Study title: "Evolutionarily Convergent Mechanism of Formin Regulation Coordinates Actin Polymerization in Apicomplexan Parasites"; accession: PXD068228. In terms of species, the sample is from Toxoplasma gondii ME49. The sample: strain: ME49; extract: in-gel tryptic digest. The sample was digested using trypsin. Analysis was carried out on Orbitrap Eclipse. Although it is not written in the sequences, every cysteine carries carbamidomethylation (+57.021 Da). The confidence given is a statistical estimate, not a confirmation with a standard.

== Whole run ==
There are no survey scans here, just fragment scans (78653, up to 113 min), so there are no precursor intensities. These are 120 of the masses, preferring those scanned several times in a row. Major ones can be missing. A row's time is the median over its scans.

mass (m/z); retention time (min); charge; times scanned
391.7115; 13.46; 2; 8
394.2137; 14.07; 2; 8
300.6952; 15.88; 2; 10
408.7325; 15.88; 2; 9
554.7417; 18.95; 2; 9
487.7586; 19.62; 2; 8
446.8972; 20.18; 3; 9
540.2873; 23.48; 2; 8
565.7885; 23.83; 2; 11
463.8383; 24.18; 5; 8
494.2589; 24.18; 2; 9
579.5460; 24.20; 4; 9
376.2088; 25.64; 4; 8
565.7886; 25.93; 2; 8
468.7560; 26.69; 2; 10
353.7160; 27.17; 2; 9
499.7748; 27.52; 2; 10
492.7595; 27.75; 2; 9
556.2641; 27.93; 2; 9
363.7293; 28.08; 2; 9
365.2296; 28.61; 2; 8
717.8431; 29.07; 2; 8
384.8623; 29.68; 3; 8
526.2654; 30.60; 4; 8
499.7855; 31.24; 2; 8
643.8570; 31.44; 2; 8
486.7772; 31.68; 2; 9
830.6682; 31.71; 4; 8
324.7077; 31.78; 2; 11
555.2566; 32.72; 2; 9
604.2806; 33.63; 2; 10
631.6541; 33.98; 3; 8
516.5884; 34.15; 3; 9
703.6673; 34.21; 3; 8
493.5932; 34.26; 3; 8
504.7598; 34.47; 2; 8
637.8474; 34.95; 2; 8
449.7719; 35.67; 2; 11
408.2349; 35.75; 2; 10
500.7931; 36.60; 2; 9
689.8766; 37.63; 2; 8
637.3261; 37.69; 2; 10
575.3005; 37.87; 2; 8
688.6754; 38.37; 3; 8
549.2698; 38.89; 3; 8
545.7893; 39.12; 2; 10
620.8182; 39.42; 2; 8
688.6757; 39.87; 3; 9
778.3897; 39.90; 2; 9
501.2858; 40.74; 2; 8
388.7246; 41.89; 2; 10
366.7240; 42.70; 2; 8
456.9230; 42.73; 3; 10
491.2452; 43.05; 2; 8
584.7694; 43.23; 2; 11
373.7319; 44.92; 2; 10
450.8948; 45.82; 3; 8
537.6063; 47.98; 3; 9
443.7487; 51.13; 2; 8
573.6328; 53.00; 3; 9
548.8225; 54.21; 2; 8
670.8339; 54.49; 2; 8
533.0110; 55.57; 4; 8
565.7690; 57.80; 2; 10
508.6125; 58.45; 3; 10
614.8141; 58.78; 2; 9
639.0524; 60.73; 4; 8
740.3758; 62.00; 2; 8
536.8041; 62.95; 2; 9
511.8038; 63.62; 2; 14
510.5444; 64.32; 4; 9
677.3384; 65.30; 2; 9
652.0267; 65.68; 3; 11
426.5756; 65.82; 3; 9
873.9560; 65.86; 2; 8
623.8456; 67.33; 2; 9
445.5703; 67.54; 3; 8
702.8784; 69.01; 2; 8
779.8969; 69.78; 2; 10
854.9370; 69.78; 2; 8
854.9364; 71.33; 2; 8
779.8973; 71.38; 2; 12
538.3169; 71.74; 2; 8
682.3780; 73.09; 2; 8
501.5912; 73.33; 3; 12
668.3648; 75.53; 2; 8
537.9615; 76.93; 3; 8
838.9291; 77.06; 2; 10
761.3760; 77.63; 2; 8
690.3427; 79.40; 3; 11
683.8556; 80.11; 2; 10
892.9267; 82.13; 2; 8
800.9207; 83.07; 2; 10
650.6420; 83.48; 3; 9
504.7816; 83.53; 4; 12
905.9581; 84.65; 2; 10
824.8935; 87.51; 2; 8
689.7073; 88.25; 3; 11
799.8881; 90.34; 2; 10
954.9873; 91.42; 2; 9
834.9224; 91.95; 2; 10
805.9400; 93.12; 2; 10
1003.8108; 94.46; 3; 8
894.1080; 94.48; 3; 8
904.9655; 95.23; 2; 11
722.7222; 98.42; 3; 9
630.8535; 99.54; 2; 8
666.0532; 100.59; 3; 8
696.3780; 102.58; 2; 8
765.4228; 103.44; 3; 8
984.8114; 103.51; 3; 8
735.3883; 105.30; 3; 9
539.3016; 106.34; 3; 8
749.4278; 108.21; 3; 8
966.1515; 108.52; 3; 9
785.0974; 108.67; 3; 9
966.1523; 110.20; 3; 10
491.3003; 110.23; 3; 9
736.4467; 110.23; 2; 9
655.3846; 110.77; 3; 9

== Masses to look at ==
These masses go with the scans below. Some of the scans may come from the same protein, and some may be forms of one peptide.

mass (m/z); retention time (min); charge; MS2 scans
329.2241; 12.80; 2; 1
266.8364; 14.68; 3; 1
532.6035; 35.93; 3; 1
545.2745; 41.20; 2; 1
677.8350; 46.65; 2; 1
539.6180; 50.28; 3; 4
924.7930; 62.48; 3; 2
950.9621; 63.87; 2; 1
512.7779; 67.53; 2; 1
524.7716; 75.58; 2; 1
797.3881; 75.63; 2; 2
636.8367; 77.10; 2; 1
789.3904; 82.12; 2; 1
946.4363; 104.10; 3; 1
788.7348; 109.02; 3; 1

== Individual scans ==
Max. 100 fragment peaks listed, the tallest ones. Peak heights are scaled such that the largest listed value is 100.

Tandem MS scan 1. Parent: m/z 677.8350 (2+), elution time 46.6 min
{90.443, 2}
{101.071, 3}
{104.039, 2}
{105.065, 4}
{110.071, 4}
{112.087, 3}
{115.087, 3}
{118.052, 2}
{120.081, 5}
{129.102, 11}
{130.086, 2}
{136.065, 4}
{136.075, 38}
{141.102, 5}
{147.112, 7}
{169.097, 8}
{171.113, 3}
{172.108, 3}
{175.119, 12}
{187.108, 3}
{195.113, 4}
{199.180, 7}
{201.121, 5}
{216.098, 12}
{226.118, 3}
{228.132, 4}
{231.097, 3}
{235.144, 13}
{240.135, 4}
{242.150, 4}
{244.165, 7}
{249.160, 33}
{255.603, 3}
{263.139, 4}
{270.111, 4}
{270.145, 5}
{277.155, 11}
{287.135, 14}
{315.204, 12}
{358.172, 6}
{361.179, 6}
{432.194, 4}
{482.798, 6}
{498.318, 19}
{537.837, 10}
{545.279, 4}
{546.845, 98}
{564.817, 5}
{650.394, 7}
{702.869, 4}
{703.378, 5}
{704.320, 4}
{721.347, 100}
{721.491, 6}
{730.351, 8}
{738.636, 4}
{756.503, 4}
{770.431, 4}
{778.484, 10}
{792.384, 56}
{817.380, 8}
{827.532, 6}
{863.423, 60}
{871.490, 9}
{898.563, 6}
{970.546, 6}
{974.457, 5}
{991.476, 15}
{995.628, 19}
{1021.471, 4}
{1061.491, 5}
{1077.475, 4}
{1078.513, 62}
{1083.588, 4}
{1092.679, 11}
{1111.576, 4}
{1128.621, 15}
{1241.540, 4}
Rank 1: LYSQAAPCAAFR
Estimated probability: 99%
Protein: PHD-finger domain-containing protein (TGME49_230890, S8F2X3)
Identified fragments:
101.071	immonium Q
112.087	immonium R-NH3
120.081	immonium F
136.075	immonium Y
141.102	internal AP-CO
169.097	internal AP
175.119	y1
216.098	internal SQ
240.135	internal AAP
249.160	a2
277.155	b2
287.135	internal SQA
358.172	internal SQAA
361.179	y6++
545.279	b5-H2O
704.320	y6-NH3
721.347	y6
792.384	y7
863.423	y8
974.457	y9-NH3
991.476	y9
1061.491	y10-NH3
1078.513	y10
Further peaks fit a co-eluting peptide: VYPPAASLIKPAK/2 at m/z 677.91, with y1 147.112, b2 263.139, y3 315.204, y7 756.503, y8 827.532, y10 995.628, y11 1092.679

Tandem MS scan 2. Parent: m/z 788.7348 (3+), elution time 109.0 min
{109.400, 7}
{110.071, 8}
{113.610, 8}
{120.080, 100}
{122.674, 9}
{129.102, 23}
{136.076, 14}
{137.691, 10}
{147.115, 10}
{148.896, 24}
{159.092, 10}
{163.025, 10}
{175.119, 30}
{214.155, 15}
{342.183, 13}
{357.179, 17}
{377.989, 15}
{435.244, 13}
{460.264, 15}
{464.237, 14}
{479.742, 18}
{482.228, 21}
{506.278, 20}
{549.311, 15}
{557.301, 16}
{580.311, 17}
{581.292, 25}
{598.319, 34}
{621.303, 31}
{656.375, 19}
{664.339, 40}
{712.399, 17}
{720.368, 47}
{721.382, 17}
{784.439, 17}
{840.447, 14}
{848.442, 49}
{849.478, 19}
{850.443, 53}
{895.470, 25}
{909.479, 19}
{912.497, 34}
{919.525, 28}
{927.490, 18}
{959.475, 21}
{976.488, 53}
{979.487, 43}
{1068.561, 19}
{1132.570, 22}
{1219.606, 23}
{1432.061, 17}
Rank 1: QIQEVIESFASGVQQVDALM(+15.99)R
Estimated probability: 99%
Protein: LETM1 family protein (TGME49_288400, S8EWP8)
Identified fragments:
120.080	immonium F
175.119	y1
214.155	a2
357.179	internal QEV
435.244	y3
479.742	y8-H2O++
482.228	b4-NH3
506.278	y4
557.301	y5-CH4SO
580.311	b5-H2O
581.292	b5-NH3
598.319	b5
621.303	y5
656.375	y6-CH4SO
720.368	y6
840.447	b7
848.442	y7
909.479	b8-H2O
912.497	y8-CH4SO
927.490	b8
959.475	y8-NH3
976.488	y8
1132.570	y10
1219.606	y11

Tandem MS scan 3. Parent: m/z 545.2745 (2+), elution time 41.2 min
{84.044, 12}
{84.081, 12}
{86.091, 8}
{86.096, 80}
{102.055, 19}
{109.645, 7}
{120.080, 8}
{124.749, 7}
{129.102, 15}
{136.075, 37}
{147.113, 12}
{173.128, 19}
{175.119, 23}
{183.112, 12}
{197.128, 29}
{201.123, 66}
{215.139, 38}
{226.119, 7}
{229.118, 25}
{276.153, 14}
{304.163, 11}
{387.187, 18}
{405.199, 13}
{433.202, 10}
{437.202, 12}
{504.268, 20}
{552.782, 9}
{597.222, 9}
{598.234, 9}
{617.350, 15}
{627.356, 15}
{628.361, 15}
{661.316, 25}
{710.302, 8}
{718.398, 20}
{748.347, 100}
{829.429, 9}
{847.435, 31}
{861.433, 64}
Rank 1: EVISDLEER
Estimated probability: 99%
Protein: AMP deaminase (TGME49_234280, S8F041)
Identified fragments:
84.044	immonium E-H2O
86.096	immonium L/I
102.055	a1
175.119	y1
201.123	a2
229.118	b2
304.163	y2
433.202	y3
661.316	y5
748.347	y6
861.433	y7

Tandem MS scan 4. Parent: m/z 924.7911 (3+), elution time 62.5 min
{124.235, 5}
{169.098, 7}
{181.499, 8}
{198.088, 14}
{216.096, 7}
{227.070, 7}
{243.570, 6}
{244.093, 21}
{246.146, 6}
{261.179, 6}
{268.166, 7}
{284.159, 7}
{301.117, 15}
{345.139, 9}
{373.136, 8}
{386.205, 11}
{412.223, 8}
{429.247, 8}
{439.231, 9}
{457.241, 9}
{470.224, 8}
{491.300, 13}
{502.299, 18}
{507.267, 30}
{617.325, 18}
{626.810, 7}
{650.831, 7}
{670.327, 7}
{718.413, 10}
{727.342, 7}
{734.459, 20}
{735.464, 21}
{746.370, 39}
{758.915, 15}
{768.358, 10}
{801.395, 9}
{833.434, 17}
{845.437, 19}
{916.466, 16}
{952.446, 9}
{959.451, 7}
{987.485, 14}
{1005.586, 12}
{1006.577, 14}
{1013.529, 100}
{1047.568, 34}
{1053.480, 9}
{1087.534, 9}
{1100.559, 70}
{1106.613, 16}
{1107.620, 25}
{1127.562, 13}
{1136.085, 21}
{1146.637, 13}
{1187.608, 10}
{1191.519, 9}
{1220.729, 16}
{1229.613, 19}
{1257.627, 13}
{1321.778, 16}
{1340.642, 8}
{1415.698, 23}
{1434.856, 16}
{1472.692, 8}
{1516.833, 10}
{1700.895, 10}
Rank 1: ASGAGLASEKDLSLDQESPAVEDGAQVK
Estimated probability: 99%
Protein: LETM1 family protein (TGME49_288400, S8EWP8)
Identified fragments:
169.098	internal PA
198.088	b3-H2O
216.096	b3
244.093	internal DQ
268.166	internal PAV
345.139	internal QES
373.136	internal DQE
429.247	a6
439.231	b6-H2O
457.241	b6
502.299	y5
507.267	y10++
617.325	y6
650.831	b14++
670.327	y13-H2O++
746.370	y7
845.437	y8
916.466	y9
987.485	b11
1013.529	y10
1100.559	b12
1187.608	b13
1229.613	y12
1340.642	y13-NH3
1415.698	b15
1472.692	y14

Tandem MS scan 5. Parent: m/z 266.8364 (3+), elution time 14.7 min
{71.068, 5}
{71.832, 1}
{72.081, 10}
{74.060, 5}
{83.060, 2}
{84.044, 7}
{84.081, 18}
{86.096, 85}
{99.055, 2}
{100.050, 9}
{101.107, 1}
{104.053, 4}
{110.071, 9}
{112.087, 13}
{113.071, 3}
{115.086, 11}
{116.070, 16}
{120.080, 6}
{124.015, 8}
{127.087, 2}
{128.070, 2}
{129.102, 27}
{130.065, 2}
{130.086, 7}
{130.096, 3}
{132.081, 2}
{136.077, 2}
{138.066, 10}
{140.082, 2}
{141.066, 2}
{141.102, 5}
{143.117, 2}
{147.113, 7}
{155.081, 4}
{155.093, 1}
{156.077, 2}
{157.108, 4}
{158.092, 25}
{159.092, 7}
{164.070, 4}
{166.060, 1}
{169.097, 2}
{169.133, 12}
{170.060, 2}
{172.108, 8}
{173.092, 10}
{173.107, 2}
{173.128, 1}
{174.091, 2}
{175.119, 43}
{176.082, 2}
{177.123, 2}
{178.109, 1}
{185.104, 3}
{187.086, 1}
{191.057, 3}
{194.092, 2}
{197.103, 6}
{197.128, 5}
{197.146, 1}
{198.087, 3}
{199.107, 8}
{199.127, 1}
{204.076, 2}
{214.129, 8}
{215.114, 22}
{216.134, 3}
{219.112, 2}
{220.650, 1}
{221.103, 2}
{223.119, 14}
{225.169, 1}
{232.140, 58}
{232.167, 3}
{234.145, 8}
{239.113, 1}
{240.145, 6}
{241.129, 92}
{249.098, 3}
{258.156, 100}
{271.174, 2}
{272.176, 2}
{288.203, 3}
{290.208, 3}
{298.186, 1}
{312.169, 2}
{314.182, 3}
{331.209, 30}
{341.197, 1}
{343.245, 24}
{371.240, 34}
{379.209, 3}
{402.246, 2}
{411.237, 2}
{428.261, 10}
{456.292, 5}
Rank 1: TRIPVGR
Estimated probability: 98%
Protein: Small nuclear ribonucleoprotein E (TGME49_275750, A0A125YK48)
Identified fragments:
72.081	immonium V
74.060	a1
86.096	immonium L/I
112.087	immonium R-NH3
157.108	y1-H2O
158.092	y1-NH3
169.133	internal PV-CO
175.119	y1
197.128	internal PV
214.129	y2-H2O
215.114	y2-NH3
232.140	y2
240.145	b2-H2O
241.129	b2-NH3
258.156	b2
271.174	y5++
314.182	y3-NH3
331.209	y3
343.245	a3
371.240	b3
411.237	y4-NH3
428.261	y4

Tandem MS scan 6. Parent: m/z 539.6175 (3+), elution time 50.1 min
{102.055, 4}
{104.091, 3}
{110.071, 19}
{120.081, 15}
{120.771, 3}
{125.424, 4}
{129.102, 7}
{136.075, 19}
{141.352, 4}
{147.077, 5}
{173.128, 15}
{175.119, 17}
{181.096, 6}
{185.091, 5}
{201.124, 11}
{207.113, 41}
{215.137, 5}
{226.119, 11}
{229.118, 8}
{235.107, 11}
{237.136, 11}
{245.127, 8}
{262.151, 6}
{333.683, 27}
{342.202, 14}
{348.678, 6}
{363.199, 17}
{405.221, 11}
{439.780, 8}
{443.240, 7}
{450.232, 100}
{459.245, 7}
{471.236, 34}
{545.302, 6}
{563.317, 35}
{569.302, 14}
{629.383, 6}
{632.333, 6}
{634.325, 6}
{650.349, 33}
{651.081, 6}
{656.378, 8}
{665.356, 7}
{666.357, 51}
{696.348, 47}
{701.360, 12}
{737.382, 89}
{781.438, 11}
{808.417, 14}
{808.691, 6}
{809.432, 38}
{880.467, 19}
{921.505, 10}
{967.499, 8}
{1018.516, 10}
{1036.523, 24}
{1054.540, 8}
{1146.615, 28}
Rank 1: SFVHPQLASSLSTSR
Estimated probability: 99%
Protein: LETM1 family protein (TGME49_288400, S8EWP8)
Identified fragments:
110.071	immonium H
120.081	immonium F
173.128	internal SL-CO
175.119	y1
201.124	internal SL
207.113	a2
226.119	internal PQ
235.107	b2
237.136	internal VH
245.127	y2-NH3
262.151	y2
348.678	b6++
363.199	y3
405.221	b7++
443.240	a4
450.232	y4
471.236	b4
545.302	y5-H2O
563.317	y5
632.333	y6-H2O
650.349	y6
696.348	b6
737.382	y7
781.438	a7
808.417	y8
809.432	b7
880.467	b8
921.505	y9
967.499	b9
1036.523	b10-H2O
1054.540	b10
1146.615	y11

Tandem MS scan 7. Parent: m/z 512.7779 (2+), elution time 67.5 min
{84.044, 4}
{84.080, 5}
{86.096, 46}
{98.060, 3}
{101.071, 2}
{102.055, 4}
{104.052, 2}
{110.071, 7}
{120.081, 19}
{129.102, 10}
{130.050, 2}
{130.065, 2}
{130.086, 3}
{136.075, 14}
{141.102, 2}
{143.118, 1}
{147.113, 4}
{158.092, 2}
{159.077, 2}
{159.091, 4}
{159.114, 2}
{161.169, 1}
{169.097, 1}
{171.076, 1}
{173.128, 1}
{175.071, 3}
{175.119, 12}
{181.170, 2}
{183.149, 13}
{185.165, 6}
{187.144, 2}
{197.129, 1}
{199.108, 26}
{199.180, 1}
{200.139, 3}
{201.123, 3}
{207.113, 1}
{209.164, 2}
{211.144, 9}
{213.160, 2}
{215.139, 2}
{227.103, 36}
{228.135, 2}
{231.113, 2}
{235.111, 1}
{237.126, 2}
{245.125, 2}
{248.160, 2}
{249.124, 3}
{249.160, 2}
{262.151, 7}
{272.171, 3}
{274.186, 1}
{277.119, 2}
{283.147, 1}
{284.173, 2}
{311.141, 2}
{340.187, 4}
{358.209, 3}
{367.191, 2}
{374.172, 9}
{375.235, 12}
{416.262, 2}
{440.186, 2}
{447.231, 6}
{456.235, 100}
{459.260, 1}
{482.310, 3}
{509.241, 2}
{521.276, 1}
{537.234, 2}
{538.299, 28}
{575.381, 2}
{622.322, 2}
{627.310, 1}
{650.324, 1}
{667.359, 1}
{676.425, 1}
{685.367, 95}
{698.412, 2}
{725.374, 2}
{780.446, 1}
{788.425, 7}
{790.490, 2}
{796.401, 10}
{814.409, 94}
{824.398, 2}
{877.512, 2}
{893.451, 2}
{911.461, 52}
Rank 1: LPEFYLSR
Estimated probability: 99%
Protein: PHD-finger domain-containing protein (TGME49_230890, S8F2X3)
Identified fragments:
84.044	immonium E-H2O
86.096	immonium L/I
102.055	immonium E
120.081	immonium F
136.075	immonium Y
158.092	y1-NH3
173.128	internal LS-CO
175.119	y1
183.149	a2
199.108	internal PE-CO
201.123	internal LS
211.144	b2
227.103	internal PE
245.125	y2-NH3
249.124	internal EF-CO
262.151	y2
277.119	internal EF
283.147	internal FY-CO
311.141	internal FY
340.187	b3
358.209	y3-NH3
374.172	internal PEF
375.235	y3
447.231	y7-H2O++
456.235	y7++
521.276	y4-NH3
537.234	internal PEFY
538.299	y4
622.322	a5
650.324	b5
667.359	y5-H2O
685.367	y5
796.401	y6-H2O
814.409	y6
893.451	y7-H2O
911.461	y7

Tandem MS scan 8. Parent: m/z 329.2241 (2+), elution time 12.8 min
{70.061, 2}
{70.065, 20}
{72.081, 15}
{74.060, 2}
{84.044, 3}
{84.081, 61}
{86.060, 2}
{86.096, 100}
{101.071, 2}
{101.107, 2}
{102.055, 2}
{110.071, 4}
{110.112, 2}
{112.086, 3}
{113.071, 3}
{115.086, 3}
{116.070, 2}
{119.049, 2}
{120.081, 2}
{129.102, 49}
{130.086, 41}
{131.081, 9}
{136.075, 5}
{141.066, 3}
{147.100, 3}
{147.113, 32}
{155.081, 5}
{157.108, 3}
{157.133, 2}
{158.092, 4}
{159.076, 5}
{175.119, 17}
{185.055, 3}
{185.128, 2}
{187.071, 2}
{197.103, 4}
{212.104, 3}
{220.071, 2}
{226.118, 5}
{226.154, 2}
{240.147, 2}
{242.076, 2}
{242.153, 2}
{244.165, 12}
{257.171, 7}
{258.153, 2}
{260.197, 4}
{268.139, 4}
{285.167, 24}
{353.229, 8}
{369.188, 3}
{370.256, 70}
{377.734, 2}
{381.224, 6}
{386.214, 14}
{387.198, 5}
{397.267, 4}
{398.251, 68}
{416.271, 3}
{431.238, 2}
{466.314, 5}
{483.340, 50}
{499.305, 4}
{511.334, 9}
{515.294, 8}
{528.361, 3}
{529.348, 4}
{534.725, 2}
Rank 1: unassigned

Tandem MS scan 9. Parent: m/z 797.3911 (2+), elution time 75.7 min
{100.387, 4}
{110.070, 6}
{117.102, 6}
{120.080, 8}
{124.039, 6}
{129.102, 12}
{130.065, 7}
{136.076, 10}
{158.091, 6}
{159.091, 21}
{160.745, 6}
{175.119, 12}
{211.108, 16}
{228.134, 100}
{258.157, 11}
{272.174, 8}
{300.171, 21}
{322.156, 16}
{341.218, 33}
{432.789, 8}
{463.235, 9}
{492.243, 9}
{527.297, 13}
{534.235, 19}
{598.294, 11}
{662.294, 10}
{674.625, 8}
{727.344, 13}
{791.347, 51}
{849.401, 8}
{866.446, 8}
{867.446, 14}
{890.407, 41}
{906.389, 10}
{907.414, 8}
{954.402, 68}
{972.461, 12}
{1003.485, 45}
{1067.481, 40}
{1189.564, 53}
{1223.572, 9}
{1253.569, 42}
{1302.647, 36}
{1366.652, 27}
Rank 1: VQIWLYEQPDM(+15.99)R
Estimated probability: 99%
Protein: Small nuclear ribonucleoprotein E (TGME49_275750, A0A125YK48)
Identified fragments:
136.076	immonium Y
158.091	y1-NH3
159.091	immonium W
175.119	y1
211.108	b2-NH3
228.134	b2
258.157	y2-CH4SO
272.174	internal IW-CO
300.171	internal IW
322.156	y2
341.218	b3
463.235	internal WLY
527.297	b4
534.235	y4
598.294	y5-CH4SO
662.294	y5
727.344	y6-CH4SO
890.407	y7-CH4SO
954.402	y7
1003.485	y8-CH4SO
1067.481	y8
1189.564	y9-CH4SO
1253.569	y9
1302.647	y10-CH4SO
1366.652	y10

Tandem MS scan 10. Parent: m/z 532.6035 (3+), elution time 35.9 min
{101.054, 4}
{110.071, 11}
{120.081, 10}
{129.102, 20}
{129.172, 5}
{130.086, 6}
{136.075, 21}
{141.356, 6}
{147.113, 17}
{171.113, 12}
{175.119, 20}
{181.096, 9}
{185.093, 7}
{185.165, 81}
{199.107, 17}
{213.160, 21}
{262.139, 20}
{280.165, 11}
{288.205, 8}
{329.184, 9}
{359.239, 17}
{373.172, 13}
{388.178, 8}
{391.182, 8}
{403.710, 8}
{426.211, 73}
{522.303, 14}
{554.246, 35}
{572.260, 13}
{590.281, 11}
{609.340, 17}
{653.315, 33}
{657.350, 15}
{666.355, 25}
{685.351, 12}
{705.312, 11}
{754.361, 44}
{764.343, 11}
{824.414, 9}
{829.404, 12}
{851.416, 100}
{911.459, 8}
Rank 1: ACRPSLSGTGSYAIR
Estimated probability: 99%
Protein: PHD-finger domain-containing protein (TGME49_230890, S8F2X3)
Identified fragments:
136.075	immonium Y
175.119	y1
288.205	y2
359.239	y3
388.178	b3
403.710	y8-H2O++
522.303	y4
554.246	b5-H2O
572.260	b5
609.340	y5
657.350	a6
666.355	y6
685.351	b6
754.361	b7-H2O
824.414	y8
829.404	b8
911.459	y9

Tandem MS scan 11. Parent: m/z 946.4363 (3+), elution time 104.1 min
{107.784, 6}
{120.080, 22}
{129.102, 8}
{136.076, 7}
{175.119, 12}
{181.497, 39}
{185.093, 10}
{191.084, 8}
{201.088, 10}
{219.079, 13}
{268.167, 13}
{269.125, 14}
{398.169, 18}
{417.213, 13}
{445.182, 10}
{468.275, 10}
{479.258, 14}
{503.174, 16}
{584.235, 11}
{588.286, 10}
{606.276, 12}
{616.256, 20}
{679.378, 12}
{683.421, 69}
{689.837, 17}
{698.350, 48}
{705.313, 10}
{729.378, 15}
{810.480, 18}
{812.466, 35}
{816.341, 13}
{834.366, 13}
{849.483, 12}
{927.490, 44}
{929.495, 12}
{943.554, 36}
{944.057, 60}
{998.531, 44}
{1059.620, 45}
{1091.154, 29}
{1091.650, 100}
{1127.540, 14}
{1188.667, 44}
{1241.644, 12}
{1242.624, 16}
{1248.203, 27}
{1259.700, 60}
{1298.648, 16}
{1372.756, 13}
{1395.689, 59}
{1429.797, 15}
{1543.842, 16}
Rank 1: SEPTFAAFEDAFEPGNEADEPAQVLR
Estimated probability: 90%
Protein: AMP deaminase (TGME49_234280, S8F041)
Identified fragments:
120.080	immonium F
175.119	y1
269.125	internal PGN
398.169	internal EPGN
417.213	internal PTFA
584.235	internal PGNEAD
683.421	y6
689.837	y13-NH3++
698.350	y13++
812.466	y7
927.490	y8
998.531	y9
1298.648	y12
1395.689	y13

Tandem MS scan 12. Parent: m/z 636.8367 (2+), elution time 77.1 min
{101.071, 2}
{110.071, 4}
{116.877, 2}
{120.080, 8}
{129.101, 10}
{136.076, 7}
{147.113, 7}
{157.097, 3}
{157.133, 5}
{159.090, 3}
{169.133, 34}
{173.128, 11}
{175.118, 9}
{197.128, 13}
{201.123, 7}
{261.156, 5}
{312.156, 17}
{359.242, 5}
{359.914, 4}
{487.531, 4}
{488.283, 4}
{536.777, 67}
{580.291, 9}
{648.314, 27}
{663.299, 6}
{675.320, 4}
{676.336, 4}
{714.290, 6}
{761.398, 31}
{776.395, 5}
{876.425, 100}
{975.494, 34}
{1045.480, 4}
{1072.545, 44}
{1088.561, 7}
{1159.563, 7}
Rank 1: LSPVDLCELAR
Estimated probability: 99%
Protein: AMP deaminase (TGME49_234280, S8F041)
Identified fragments:
169.133	internal PV-CO
173.128	a2
175.118	y1
197.128	internal PV
201.123	b2
312.156	internal PVD
359.242	y3
488.283	y4
536.777	y9++
580.291	y10++
648.314	y5
761.398	y6
876.425	y7
975.494	y8
1072.545	y9

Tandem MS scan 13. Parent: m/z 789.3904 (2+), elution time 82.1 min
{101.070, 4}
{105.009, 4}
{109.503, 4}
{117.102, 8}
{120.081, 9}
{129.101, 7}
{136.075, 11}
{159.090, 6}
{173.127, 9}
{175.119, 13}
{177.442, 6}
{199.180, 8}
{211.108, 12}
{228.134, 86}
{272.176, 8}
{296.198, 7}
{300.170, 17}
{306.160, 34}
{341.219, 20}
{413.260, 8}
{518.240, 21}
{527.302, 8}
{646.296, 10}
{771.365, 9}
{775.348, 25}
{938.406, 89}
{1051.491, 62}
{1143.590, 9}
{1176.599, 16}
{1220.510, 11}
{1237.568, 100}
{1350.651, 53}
Compared with scan 9, the neutral mass is about 16.00 Da lighter. Shared peaks include that scan's b2, b3, b4 and y1. Shifted by that mass: that scan's y2 to 306.160, y4 to 518.240, y5 to 646.296, y7 to 938.406, y8 to 1051.491.
Rank 1: VQIWLYEQPDMR
Estimated probability: 99%
Protein: Small nuclear ribonucleoprotein E (TGME49_275750, A0A125YK48)
Identified fragments:
101.070	immonium Q
136.075	immonium Y
159.090	immonium W
175.119	y1
211.108	b2-NH3
228.134	b2
272.176	internal IW-CO
300.170	internal IW
306.160	y2
341.219	b3
518.240	y4
527.302	b4
646.296	y5
775.348	y6
938.406	y7
1051.491	y8
1237.568	y9
1350.651	y10

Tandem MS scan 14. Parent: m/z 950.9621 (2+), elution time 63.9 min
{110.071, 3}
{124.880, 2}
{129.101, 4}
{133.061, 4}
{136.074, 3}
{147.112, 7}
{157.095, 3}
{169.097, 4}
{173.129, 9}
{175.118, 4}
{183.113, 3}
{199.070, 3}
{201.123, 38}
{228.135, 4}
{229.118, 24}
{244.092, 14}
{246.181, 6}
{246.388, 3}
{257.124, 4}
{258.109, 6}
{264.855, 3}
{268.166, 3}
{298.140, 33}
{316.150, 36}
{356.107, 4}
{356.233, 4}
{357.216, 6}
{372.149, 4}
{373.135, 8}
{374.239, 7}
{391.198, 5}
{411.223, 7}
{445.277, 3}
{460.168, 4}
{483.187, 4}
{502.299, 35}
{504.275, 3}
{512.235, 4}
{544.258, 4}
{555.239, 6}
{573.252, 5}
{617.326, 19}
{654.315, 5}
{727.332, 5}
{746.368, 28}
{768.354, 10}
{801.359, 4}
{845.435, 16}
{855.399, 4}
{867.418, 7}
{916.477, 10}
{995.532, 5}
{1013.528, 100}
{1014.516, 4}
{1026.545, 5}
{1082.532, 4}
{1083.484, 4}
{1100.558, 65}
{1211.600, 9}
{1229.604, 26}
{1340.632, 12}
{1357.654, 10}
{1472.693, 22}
Relative to scan 4, this peptide measures about 871.44 Da lighter. The peaks in common include scan 4's y5, y6, y7, y8, y9, y10, y12 and y14. Moved by the same mass: scan 4's b12 to 229.118 (b2 here), b15 to 544.258 (b5 here).
Rank 1: DLSLDQESPAVEDGAQVK
Estimated probability: 99%
Protein: LETM1 family protein (TGME49_288400, S8EWP8)
Identified fragments:
129.101	y1-H2O
147.112	y1
169.097	internal PA
201.123	a2
228.135	internal QV
229.118	b2
244.092	internal DQ
246.181	y2
257.124	internal GAQ
258.109	internal QE
268.166	internal PAV
298.140	b3-H2O
316.150	b3
357.216	y3-NH3
372.149	internal DGAQ
373.135	internal DQE
374.239	y3
411.223	b4-H2O
445.277	y4
460.168	internal DQES
502.299	y5
512.235	internal PAVED
544.258	b5
617.326	y6
654.315	b6-H2O
746.368	y7
801.359	b7
845.435	y8
916.477	y9
1013.528	y10
1100.558	y11
1211.600	y12-H2O
1229.604	y12
1340.632	y13-NH3
1357.654	y13
1472.693	y14

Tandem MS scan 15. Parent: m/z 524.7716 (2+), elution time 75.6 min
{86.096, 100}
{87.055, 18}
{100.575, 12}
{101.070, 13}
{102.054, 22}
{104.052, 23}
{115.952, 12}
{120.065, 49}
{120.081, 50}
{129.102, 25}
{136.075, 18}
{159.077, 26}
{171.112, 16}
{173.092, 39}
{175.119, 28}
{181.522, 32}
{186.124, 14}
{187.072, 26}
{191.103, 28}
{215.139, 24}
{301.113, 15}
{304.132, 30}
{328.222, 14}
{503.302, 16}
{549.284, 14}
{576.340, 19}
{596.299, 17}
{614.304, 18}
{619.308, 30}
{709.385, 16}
Rank 1: GENVTLIMAT
Estimated probability: 99%
Protein: Small nuclear ribonucleoprotein E (TGME49_275750, A0A125YK48)
Identified fragments:
86.096	immonium L/I
87.055	immonium N
102.054	y1-H2O
104.052	immonium M
120.065	y1
159.077	a2
173.092	y2-H2O
187.072	b2
191.103	y2
215.139	internal TL
301.113	b3
304.132	y3-H2O
328.222	internal TLI
596.299	b6-H2O
614.304	b6
709.385	b7-H2O

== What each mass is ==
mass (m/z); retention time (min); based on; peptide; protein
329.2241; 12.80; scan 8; unassigned; -
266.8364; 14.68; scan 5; TRIPVGR; Small nuclear ribonucleoprotein E (A0A125YK48)
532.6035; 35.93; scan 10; ACRPSLSGTGSYAIR; PHD-finger domain-containing protein (S8F2X3)
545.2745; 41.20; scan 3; EVISDLEER; AMP deaminase (S8F041)
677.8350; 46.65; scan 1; LYSQAAPCAAFR; PHD-finger domain-containing protein (S8F2X3)
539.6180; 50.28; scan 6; SFVHPQLASSLSTSR; LETM1 family protein (S8EWP8)
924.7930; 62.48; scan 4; ASGAGLASEKDLSLDQESPAVEDGAQVK; LETM1 family protein (S8EWP8)
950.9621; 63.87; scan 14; DLSLDQESPAVEDGAQVK; LETM1 family protein (S8EWP8)
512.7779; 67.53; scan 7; LPEFYLSR; PHD-finger domain-containing protein (S8F2X3)
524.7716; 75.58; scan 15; GENVTLIMAT; Small nuclear ribonucleoprotein E (A0A125YK48)
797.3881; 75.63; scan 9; VQIWLYEQPDM(+15.99)R; Small nuclear ribonucleoprotein E (A0A125YK48)
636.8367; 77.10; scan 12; LSPVDLCELAR; AMP deaminase (S8F041)
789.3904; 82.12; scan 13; VQIWLYEQPDMR; Small nuclear ribonucleoprotein E (A0A125YK48)
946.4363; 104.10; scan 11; SEPTFAAFEDAFEPGNEADEPAQVLR; AMP deaminase (S8F041)
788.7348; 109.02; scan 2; QIQEVIESFASGVQQVDALM(+15.99)R; LETM1 family protein (S8EWP8)

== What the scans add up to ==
- Scans 1, 7 and 10: 3 peptides of PHD-finger domain-containing protein (TGME49_230890, S8F2X3). These scans cover residues 504-511, 565-576 and 781-795 of its 795 residues.
- Scans 2, 4, 6 and 14: 4 peptides of LETM1 family protein (TGME49_288400, S8EWP8). These scans cover residues 992-1012, 1042-1056 and 1065-1092 of its 1096 residues.
- Scans 3, 11 and 12: 3 peptides of AMP deaminase (TGME49_234280, S8F041). These scans cover residues 474-482, 740-750 and 843-868 of its 1163 residues.
- Scans 5, 9, 13 and 15: 3 peptides of Small nuclear ribonucleoprotein E (TGME49_275750, A0A125YK48). These scans cover residues 32-43, 71-77 and 82-91 of its 91 residues.